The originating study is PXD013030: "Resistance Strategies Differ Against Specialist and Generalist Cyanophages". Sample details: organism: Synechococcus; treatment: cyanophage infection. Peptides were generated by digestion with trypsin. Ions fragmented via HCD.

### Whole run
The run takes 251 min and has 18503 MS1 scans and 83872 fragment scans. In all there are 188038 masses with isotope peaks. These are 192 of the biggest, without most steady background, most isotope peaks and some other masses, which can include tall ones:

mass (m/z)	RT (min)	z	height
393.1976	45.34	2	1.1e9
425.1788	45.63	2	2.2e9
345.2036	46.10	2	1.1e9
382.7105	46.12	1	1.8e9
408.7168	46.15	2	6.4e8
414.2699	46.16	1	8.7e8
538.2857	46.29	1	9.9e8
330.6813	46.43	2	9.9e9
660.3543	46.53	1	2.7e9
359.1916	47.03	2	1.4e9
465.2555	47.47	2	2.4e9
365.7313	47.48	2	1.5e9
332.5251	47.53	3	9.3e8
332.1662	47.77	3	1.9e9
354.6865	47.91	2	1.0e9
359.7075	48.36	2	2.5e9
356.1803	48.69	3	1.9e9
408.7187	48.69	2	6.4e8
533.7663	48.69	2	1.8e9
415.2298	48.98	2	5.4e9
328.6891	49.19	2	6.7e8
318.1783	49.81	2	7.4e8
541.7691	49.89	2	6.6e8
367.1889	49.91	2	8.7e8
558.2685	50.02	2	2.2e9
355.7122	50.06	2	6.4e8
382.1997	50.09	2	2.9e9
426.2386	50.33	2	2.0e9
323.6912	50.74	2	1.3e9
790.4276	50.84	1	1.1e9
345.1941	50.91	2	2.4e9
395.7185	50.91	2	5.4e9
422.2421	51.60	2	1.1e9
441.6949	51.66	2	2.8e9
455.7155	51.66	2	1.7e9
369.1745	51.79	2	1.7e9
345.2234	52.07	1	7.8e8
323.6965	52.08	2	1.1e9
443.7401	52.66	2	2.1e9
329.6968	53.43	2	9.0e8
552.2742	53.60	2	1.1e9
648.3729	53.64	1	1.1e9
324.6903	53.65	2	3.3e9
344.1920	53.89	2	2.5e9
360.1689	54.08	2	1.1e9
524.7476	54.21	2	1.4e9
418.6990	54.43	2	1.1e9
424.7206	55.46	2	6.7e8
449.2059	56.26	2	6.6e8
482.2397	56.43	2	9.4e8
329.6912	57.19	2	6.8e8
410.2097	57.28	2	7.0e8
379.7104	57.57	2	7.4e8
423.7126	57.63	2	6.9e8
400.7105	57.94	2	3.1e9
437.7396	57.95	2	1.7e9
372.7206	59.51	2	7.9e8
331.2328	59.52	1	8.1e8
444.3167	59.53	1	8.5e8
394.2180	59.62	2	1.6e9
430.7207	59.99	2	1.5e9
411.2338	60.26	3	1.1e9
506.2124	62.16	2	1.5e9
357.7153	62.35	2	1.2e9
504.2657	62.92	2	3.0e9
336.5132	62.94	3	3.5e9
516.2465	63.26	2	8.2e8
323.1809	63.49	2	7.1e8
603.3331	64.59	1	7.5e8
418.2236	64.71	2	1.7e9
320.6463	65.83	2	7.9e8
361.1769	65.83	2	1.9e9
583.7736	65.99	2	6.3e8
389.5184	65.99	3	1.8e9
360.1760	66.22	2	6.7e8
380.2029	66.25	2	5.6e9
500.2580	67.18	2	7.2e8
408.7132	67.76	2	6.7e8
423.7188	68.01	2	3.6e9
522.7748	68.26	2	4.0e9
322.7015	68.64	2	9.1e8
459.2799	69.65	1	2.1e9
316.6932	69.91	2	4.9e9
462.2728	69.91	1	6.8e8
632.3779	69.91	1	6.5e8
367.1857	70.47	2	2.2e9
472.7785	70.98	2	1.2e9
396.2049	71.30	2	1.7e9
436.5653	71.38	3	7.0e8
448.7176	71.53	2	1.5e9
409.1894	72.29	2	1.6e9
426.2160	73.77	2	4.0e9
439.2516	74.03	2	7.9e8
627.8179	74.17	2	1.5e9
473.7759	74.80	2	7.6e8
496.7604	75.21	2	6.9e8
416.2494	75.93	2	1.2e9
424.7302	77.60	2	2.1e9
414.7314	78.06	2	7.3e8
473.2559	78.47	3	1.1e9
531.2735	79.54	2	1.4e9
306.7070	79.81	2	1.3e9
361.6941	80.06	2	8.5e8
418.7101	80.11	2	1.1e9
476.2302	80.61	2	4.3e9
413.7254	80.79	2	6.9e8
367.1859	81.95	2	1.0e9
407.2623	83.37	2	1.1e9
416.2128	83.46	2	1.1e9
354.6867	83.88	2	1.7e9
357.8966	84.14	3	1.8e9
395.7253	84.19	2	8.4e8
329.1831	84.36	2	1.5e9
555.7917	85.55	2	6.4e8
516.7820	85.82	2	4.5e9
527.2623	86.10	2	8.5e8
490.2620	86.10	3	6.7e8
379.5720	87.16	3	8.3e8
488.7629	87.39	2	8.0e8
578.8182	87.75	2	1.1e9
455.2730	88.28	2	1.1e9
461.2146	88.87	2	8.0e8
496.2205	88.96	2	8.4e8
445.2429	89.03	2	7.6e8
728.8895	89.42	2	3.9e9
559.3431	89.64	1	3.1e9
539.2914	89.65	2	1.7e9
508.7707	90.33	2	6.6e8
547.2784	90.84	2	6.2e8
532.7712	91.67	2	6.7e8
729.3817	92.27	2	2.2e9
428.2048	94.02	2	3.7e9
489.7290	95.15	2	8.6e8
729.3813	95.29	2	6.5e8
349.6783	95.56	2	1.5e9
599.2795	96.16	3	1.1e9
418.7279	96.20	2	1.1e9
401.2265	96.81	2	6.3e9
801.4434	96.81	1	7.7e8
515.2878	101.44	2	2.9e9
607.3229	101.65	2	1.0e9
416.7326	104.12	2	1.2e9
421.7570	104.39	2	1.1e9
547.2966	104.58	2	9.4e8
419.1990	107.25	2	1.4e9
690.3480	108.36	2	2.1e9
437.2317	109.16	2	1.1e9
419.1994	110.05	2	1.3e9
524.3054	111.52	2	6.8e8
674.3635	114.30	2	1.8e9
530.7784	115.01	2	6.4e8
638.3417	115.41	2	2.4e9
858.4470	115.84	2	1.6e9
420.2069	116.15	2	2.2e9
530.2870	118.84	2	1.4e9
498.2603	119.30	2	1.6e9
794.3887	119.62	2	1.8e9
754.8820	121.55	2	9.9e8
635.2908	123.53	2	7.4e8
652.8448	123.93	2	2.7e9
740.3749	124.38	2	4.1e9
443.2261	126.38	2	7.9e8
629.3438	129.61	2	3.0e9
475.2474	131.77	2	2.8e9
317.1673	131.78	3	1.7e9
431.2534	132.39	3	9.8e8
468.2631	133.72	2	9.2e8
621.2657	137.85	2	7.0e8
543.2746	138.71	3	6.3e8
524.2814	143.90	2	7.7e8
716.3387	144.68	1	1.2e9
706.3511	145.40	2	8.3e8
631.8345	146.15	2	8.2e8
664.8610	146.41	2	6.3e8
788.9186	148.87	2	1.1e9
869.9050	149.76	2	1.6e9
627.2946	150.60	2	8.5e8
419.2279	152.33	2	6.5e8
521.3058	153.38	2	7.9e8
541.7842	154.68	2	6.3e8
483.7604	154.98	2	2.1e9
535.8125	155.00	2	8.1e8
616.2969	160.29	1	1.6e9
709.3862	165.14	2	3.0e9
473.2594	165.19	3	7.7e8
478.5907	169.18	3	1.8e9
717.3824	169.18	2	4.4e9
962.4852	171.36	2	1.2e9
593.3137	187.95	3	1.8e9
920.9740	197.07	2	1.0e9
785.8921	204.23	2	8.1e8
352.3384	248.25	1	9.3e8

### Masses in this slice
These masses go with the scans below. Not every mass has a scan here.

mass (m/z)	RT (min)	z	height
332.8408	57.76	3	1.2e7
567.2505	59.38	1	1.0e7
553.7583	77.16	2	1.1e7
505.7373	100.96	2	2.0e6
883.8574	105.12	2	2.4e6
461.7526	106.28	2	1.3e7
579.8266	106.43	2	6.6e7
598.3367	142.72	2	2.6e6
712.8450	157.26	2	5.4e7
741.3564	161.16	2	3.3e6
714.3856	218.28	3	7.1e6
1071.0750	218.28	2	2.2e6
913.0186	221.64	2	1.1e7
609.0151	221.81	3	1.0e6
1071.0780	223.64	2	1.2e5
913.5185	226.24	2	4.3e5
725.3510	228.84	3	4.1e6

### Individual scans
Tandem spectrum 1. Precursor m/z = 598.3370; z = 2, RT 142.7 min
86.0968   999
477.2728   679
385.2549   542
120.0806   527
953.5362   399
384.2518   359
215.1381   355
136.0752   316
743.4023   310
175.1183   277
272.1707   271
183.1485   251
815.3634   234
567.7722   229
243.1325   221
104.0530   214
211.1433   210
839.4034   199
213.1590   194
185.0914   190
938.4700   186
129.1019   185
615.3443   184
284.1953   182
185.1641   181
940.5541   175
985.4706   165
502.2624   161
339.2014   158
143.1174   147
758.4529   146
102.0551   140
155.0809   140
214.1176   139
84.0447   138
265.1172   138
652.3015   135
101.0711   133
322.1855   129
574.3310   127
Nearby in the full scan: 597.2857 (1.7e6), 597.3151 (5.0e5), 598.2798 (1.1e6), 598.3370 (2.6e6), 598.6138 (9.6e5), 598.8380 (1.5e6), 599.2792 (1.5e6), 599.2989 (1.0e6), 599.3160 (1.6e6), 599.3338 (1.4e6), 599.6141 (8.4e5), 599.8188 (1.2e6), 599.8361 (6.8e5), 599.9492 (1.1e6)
Proposed sequence: IEPLQLTEPR
Confidence in the match: confident, 99%
Peak assignments:
175.12	y1
272.17	y2
502.26	y4
615.34	y5
743.40	y6
953.54	y8
477.27	y8++
243.13	b2
215.14	a2
339.20	PLQ internal
84.04	Imm-E-H2O
86.10	Imm-L/I
101.07	Imm-Q
102.06	Imm-E

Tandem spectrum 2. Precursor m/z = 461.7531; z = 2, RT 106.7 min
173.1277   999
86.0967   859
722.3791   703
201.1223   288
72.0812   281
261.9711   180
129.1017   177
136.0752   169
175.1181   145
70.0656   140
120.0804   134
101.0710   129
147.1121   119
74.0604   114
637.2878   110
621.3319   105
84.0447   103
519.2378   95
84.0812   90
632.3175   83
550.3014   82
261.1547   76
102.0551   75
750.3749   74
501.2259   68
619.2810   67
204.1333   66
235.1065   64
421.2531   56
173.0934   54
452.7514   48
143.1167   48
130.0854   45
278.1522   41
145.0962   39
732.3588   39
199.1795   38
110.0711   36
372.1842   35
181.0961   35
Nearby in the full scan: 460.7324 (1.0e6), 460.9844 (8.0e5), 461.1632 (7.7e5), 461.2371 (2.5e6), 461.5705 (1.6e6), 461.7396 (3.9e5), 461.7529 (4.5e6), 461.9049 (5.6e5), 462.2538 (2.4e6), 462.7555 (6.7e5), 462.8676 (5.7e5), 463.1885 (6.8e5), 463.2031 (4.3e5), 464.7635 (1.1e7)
Proposed sequence: TVTAEFVR
Confidence in the match: confident, 99%
Peak assignments:
175.12	y1
421.25	y3
621.33	y5
722.38	y6
201.12	b2
74.06	a1
173.13	a2
72.08	Imm-V
84.04	Imm-E-H2O
102.06	Imm-E
120.08	Imm-F

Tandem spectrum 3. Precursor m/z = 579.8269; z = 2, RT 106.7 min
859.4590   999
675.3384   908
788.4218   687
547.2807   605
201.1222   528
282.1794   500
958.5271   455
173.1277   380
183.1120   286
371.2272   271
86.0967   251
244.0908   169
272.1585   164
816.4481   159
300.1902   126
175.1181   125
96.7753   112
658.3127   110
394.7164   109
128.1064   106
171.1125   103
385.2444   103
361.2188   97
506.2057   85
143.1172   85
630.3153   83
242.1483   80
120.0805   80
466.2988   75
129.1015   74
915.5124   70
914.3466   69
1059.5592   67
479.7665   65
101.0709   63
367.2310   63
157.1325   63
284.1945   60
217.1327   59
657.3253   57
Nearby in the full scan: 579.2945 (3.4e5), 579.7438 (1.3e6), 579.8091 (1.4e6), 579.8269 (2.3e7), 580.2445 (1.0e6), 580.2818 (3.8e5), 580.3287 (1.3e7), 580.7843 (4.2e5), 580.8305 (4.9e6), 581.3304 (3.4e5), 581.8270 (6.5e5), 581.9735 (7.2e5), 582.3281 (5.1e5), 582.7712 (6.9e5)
Proposed sequence: VTVAIQGESVR
Confidence in the match: confident, 99%
Peak assignments:
175.12	y1
361.22	y3
547.28	y5
675.34	y6
788.42	y7
394.72	y7++
859.46	y8
958.53	y9
479.77	y9++
201.12	b2
300.19	b3
371.23	b4
657.33	y6-H2O
658.31	y6-NH3
183.11	b2-H2O
282.18	b3-H2O
466.30	b5-H2O
173.13	a2
143.12	VA-CO internal
171.11	VA internal
242.15	IQ internal
272.16	TVA internal
284.19	VAI internal
385.24	TVAI internal
86.10	Imm-L/I
101.07	Imm-Q

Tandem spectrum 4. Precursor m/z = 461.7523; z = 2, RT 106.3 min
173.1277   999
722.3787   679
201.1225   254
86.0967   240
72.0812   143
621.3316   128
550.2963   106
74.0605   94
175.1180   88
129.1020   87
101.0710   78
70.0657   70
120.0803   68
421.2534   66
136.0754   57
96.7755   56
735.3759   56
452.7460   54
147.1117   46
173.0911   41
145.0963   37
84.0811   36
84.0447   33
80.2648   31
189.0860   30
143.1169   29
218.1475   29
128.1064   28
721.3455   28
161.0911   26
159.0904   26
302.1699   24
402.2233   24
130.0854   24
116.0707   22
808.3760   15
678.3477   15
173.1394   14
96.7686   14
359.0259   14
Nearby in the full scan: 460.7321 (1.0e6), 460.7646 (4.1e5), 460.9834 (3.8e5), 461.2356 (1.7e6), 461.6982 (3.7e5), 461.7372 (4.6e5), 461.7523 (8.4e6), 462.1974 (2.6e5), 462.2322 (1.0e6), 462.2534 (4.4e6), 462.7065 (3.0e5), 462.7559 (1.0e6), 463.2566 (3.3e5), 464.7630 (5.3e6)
Same precursor as scan 2 and at about the same time. Recurring here: that scan's b2, y1, y3, y5 and y6.
Proposed sequence: TVTAEFVR
Confidence in the match: confident, 99%
Peak assignments:
175.12	y1
421.25	y3
550.30	y4
621.33	y5
722.38	y6
201.12	b2
302.17	b3
402.22	y7-H2O++
74.06	a1
173.13	a2
452.75	prec-H2O++
145.10	TA-CO internal
173.09	TA internal
72.08	Imm-V
84.04	Imm-E-H2O
120.08	Imm-F

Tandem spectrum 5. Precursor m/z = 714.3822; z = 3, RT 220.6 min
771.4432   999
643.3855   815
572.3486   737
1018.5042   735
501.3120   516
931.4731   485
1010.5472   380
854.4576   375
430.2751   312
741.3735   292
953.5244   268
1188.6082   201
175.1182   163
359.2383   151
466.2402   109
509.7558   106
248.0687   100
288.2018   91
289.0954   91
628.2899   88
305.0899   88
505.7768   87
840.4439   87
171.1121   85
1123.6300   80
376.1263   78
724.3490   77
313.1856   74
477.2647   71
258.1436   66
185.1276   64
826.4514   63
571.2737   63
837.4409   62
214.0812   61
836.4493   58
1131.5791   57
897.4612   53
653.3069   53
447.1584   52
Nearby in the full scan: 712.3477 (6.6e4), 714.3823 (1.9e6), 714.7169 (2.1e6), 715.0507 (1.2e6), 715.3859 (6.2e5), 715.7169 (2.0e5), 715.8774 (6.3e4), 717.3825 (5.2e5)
Proposed sequence: LAQEEGLLVGISC(cam)GAAAAAAIR
Confidence in the match: confident, 99%
Peak assignments:
175.12	y1
288.20	y2
359.24	y3
430.28	y4
501.31	y5
572.35	y6
643.39	y7
771.44	y9
931.47	y10
466.24	y10++
1018.50	y11
509.76	y11++
1131.58	y12
1188.61	y13
185.13	b2
313.19	b3
571.27	b5
628.29	b6
741.37	b7
854.46	b8
953.52	b9
1010.55	b10
1123.63	b11
724.35	b7-NH3
836.45	b8-H2O
171.11	GL internal
248.07	SC(cam) internal
258.14	GIS internal
289.10	C(cam)GA internal
305.09	SC(cam)G internal
376.13	SC(cam)GA internal

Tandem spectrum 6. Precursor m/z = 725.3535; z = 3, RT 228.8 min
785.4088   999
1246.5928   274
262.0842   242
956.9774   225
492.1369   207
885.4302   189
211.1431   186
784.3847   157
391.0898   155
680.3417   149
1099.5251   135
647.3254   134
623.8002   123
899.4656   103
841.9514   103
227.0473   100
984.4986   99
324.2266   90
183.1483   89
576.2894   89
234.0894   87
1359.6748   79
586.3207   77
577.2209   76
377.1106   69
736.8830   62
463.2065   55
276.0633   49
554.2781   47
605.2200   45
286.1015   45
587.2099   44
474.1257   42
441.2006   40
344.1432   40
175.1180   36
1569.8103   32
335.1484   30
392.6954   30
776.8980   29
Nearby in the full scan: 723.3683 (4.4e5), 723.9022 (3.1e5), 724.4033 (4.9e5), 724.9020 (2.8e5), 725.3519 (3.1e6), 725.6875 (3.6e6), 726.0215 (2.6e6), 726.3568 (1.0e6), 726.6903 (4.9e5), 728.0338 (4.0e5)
Proposed sequence: TC(cam)DDLPLIFDVTHALQC(cam)R
Confidence in the match: fairly confident, 90%
Peak assignments:
175.12	y1
335.15	y2
463.21	y3
576.29	y4
647.33	y5
784.38	y6
392.70	y6++
885.43	y7
984.50	y8
1099.53	y9
1246.59	y10
623.80	y10++
1359.67	y11
680.34	y11++
736.88	y12++
1569.81	y13
785.41	y13++
841.95	y14++
899.47	y15++
956.98	y16++
262.08	b2
377.11	b3
492.14	b4
605.22	b5
776.90	y13-NH3++
474.13	b4-H2O
587.21	b5-H2O
234.09	a2
183.15	LP-CO internal
211.14	LP internal
276.06	C(cam)D internal
324.23	LPL internal
344.14	DDL internal
391.09	C(cam)DD internal
586.32	PLIFD internal

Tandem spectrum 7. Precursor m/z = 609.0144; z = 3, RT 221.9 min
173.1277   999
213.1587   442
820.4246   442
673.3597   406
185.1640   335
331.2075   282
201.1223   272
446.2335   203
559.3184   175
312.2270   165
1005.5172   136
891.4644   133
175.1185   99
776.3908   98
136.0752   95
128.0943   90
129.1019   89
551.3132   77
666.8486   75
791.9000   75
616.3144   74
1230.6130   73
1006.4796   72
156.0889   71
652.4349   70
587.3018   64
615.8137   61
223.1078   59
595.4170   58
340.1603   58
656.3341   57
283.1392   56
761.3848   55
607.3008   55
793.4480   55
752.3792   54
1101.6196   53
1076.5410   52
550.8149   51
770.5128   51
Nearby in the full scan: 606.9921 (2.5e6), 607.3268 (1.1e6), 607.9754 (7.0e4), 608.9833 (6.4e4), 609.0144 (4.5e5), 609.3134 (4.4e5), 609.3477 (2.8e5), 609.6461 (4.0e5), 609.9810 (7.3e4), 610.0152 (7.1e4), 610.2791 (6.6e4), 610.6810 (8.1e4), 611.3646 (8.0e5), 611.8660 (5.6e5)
Proposed sequence: LVVLGLGPANAFNLDGVR
Confidence in the match: confident, 99%
Peak assignments:
175.12	y1
331.21	y3
446.23	y4
559.32	y5
673.36	y6
820.42	y7
891.46	y8
1005.52	y9
1076.54	y10
587.30	y11++
1230.61	y12
615.81	y12++
213.16	b2
312.23	b3
595.42	b6
652.43	b7
656.33	y6-NH3
607.30	y12-NH3++
185.16	a2
283.14	PAN internal
340.16	GPAN internal
616.31	y12++ M+1

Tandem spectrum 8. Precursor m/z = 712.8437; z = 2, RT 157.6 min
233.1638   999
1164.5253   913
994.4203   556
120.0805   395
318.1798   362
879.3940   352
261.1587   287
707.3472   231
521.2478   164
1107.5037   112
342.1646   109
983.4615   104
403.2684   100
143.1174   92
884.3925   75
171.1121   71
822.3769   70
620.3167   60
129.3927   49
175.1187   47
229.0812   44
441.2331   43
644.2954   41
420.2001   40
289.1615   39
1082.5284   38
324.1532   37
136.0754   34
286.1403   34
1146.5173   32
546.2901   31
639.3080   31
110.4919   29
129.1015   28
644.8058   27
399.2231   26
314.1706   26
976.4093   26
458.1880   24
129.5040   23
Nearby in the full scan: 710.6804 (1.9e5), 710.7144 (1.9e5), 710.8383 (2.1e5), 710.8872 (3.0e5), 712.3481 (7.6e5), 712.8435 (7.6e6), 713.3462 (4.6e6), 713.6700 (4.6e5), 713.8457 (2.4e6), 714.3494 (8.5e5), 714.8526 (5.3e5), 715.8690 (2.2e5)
Proposed sequence: FIGLDGDSVTMNR
Confidence in the match: confident, 99%
Peak assignments:
175.12	y1
289.16	y2
420.20	y3
521.25	y4
620.32	y5
707.35	y6
822.38	y7
879.39	y8
994.42	y9
1107.50	y10
1164.53	y11
639.31	y12++
261.16	b2
318.18	b3
546.29	b5
976.41	y9-H2O
1146.52	y11-H2O
233.16	a2
143.12	IG-CO internal
171.11	IG internal
286.14	GLD internal
399.22	IGLD internal
120.08	Imm-F

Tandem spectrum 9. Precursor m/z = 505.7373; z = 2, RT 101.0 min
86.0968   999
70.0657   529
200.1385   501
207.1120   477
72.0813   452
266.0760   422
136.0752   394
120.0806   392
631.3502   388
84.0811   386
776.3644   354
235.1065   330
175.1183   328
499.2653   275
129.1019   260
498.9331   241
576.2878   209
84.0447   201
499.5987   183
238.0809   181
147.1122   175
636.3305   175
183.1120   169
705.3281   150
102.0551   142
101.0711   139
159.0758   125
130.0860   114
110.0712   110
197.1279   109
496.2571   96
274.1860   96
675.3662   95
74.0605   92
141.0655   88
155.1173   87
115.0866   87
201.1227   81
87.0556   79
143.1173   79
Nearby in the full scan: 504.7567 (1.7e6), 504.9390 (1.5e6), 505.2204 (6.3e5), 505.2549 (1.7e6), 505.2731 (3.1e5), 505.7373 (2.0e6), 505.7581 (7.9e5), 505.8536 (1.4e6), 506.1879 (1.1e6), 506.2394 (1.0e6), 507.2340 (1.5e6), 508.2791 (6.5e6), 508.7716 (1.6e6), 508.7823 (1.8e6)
Proposed sequence: AYAEAWSGR
Confidence in the match: confident, 99%
Peak assignments:
175.12	y1
576.29	y5
705.33	y6
776.36	y7
235.11	b2
207.11	a2
84.04	Imm-E-H2O
102.06	Imm-E
136.08	Imm-Y

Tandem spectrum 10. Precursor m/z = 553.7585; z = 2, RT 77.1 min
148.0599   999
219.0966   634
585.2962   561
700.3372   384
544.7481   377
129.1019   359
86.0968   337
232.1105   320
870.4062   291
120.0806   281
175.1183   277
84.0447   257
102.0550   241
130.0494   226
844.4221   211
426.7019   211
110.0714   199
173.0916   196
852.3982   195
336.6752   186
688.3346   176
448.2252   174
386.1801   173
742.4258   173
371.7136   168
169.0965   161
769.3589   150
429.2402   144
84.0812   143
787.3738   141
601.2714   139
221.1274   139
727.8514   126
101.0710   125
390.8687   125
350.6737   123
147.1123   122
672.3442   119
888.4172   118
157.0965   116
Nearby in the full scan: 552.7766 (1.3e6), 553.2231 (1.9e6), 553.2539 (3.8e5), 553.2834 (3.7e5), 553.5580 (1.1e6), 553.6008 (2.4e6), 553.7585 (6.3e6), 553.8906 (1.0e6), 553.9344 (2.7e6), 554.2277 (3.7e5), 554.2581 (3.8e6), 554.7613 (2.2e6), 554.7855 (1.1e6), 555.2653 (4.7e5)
Proposed sequence: TFHTGGVSTAE
Confidence in the match: confident, 99%
Peak assignments:
148.06	y1
219.10	y2
386.18	b3
601.27	b6
700.34	b7
350.67	b7++
787.37	b8
888.42	b9
130.05	y1-H2O
769.36	b8-H2O
870.41	b9-H2O
221.13	a2
672.34	a7
544.75	prec-H2O++
129.10	GV-CO internal
157.10	GV internal
173.09	TA internal
84.04	Imm-E-H2O
102.06	Imm-E
110.07	Imm-H
120.08	Imm-F

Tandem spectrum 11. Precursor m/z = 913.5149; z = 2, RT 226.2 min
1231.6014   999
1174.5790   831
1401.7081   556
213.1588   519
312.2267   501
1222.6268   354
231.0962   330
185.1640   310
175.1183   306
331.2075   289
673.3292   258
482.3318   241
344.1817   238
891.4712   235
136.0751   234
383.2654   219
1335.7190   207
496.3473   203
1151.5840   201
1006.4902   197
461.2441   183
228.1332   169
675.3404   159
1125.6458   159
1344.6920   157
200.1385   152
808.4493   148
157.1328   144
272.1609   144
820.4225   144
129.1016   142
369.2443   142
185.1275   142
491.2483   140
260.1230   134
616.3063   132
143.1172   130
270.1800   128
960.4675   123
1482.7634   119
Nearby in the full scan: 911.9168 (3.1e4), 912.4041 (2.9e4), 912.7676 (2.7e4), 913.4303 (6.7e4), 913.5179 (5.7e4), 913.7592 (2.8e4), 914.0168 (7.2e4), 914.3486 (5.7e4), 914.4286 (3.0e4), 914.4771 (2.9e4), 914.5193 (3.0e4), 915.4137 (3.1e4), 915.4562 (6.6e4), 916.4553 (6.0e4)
Compared with scan 7, this peptide measures about 0.99 Da heavier. Shared peaks include scan 7's b2, b3, y1, y3, y7 and y8. Shifted by that mass, divided by the ion's charge: scan 7's y9 to 1006.49, y12 to 1231.60, y12++ to 616.31.
Proposed sequence: LVVLGLGPAN(deam)AFNLDGVR
Confidence in the match: confident, 98%
Peak assignments:
175.12	y1
331.21	y3
820.42	y7
891.47	y8
1006.49	y9
1174.58	y11
1231.60	y12
616.31	y12++
1344.69	y13
1401.71	y14
213.16	b2
312.23	b3
482.33	b5
185.16	a2
200.14	NL-CO internal
228.13	NL internal
270.18	VLG internal
383.27	VLGL internal

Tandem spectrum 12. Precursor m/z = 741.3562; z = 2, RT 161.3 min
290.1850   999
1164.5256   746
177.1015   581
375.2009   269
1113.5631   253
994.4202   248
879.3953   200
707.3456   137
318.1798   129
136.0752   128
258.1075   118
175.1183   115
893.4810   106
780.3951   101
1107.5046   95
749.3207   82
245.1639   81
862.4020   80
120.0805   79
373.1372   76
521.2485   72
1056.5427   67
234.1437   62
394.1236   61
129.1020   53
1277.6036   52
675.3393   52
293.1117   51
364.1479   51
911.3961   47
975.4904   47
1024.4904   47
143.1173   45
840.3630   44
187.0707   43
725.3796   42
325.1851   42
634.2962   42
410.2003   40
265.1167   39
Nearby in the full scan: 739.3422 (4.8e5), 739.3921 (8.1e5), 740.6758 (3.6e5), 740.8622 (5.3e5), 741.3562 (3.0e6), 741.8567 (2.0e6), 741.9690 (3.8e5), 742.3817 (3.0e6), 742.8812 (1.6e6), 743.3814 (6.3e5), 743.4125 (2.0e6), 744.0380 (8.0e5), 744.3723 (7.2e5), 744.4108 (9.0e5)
Relative to scan 8, the neutral mass is about 57.02 Da heavier. Recurring here: that scan's y1, y4, y6, y8, y9, y10 and y11. Shifted by that mass: that scan's b2 to 318.18, b3 to 375.20.
Proposed sequence: (cam)-FIGLDGDSVTMNR
Confidence in the match: fairly confident, 85%
Peak assignments:
175.12	y1
521.25	y4
707.35	y6
879.40	y8
994.42	y9
1107.50	y10
1164.53	y11
1277.60	y12
318.18	b2
375.20	b3
177.10	a1
290.19	a2
120.08	Imm-F

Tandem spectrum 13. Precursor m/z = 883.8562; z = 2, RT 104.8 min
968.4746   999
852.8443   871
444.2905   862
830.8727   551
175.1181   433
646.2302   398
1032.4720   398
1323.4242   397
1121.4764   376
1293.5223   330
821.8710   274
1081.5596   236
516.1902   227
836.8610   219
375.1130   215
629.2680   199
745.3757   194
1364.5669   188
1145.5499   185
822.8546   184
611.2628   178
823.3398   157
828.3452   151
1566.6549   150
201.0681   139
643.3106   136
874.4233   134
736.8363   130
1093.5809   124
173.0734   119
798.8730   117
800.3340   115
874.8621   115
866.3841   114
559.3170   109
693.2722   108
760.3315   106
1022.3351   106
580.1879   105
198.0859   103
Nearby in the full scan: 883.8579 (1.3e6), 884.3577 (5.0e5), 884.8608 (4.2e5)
Proposed sequence: no confident match

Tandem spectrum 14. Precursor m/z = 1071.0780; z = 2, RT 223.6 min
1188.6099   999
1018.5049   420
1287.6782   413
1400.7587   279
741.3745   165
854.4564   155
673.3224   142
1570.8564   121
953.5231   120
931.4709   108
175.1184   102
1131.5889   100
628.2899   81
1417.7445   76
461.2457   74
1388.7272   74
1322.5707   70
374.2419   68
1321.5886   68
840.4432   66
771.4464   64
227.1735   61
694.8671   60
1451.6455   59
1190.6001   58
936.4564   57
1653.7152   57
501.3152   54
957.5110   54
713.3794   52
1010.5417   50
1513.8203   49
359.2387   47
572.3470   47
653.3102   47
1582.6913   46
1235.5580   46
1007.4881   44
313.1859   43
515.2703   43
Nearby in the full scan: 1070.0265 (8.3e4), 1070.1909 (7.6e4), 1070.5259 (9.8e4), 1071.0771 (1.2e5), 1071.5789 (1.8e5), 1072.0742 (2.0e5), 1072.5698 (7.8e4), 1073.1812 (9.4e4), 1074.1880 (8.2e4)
Same neutral mass as scan 5, at another charge, but 3 min later. Shared peaks include that scan's y3, y5, y6, y9, y10, y11, y12 and y13.
Proposed sequence: LAQEEGLLVGISC(cam)GAAAAAAIR
Confidence in the match: fairly confident, 90%
Peak assignments:
175.12	y1
359.24	y3
501.32	y5
572.35	y6
771.45	y9
931.47	y10
1018.50	y11
1131.59	y12
1188.61	y13
1287.68	y14
1400.76	y15
1570.86	y17
313.19	b3
628.29	b6
741.37	b7
854.46	b8
953.52	b9
1010.54	b10
713.38	a7
227.17	LL internal

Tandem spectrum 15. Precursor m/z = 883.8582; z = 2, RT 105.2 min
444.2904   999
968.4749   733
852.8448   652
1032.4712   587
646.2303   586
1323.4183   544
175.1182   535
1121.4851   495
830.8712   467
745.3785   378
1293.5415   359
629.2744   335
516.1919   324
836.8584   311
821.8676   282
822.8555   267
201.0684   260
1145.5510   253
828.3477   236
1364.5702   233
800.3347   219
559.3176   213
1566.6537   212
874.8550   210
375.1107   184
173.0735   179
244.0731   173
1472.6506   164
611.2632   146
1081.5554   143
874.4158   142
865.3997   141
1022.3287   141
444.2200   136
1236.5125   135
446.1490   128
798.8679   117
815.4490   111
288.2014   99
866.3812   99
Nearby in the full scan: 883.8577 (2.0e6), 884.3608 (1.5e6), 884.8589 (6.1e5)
Proposed sequence: unassigned

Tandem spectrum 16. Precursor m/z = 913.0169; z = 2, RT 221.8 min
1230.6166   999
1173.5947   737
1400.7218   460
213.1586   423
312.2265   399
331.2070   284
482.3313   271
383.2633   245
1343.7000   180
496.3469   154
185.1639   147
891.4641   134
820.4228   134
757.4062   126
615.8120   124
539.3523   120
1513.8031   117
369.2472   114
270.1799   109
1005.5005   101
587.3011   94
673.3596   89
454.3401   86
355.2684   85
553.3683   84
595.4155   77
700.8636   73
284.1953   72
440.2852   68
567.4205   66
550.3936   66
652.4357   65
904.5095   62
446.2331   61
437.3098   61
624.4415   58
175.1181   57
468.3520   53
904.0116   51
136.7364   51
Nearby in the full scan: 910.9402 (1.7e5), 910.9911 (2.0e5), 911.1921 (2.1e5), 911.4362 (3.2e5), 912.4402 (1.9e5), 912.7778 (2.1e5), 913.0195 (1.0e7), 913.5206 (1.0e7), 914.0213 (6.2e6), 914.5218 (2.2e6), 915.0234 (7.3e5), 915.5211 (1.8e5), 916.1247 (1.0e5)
The same neutral mass as scan 7, in a different charge state and at about the same time. The peaks in common include that scan's y4, y6, y7, y8, y9, y11++, y12 and y12++.
Proposed sequence: LVVLGLGPANAFNLDGVR
Confidence in the match: confident, 99%
Peak assignments:
175.12	y1
331.21	y3
446.23	y4
673.36	y6
820.42	y7
891.46	y8
1005.50	y9
1173.59	y11
587.30	y11++
1230.62	y12
615.81	y12++
1343.70	y13
1400.72	y14
700.86	y14++
1513.80	y15
757.41	y15++
213.16	b2
312.23	b3
482.33	b5
595.42	b6
652.44	b7
185.16	a2
454.34	a5
567.42	a6
624.44	a7
904.01	prec-H2O++
904.51	prec-NH3++
270.18	VLG internal
284.20	LGL internal
369.25	VVLG internal
383.26	VLGL internal

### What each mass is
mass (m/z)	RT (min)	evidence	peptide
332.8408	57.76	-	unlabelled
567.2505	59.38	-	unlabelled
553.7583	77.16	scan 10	TFHTGGVSTAE
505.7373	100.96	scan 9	AYAEAWSGR
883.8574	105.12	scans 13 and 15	unlabelled
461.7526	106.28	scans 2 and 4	TVTAEFVR
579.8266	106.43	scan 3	VTVAIQGESVR
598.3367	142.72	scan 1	IEPLQLTEPR
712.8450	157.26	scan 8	FIGLDGDSVTMNR
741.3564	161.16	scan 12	(cam)-FIGLDGDSVTMNR
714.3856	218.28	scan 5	LAQEEGLLVGISC(cam)GAAAAAAIR
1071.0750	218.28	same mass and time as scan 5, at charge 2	LAQEEGLLVGISC(cam)GAAAAAAIR
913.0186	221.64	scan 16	LVVLGLGPANAFNLDGVR
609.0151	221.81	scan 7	LVVLGLGPANAFNLDGVR
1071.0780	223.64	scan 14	LAQEEGLLVGISC(cam)GAAAAAAIR
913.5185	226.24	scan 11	LVVLGLGPAN(deam)AFNLDGVR
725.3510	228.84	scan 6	TC(cam)DDLPLIFDVTHALQC(cam)R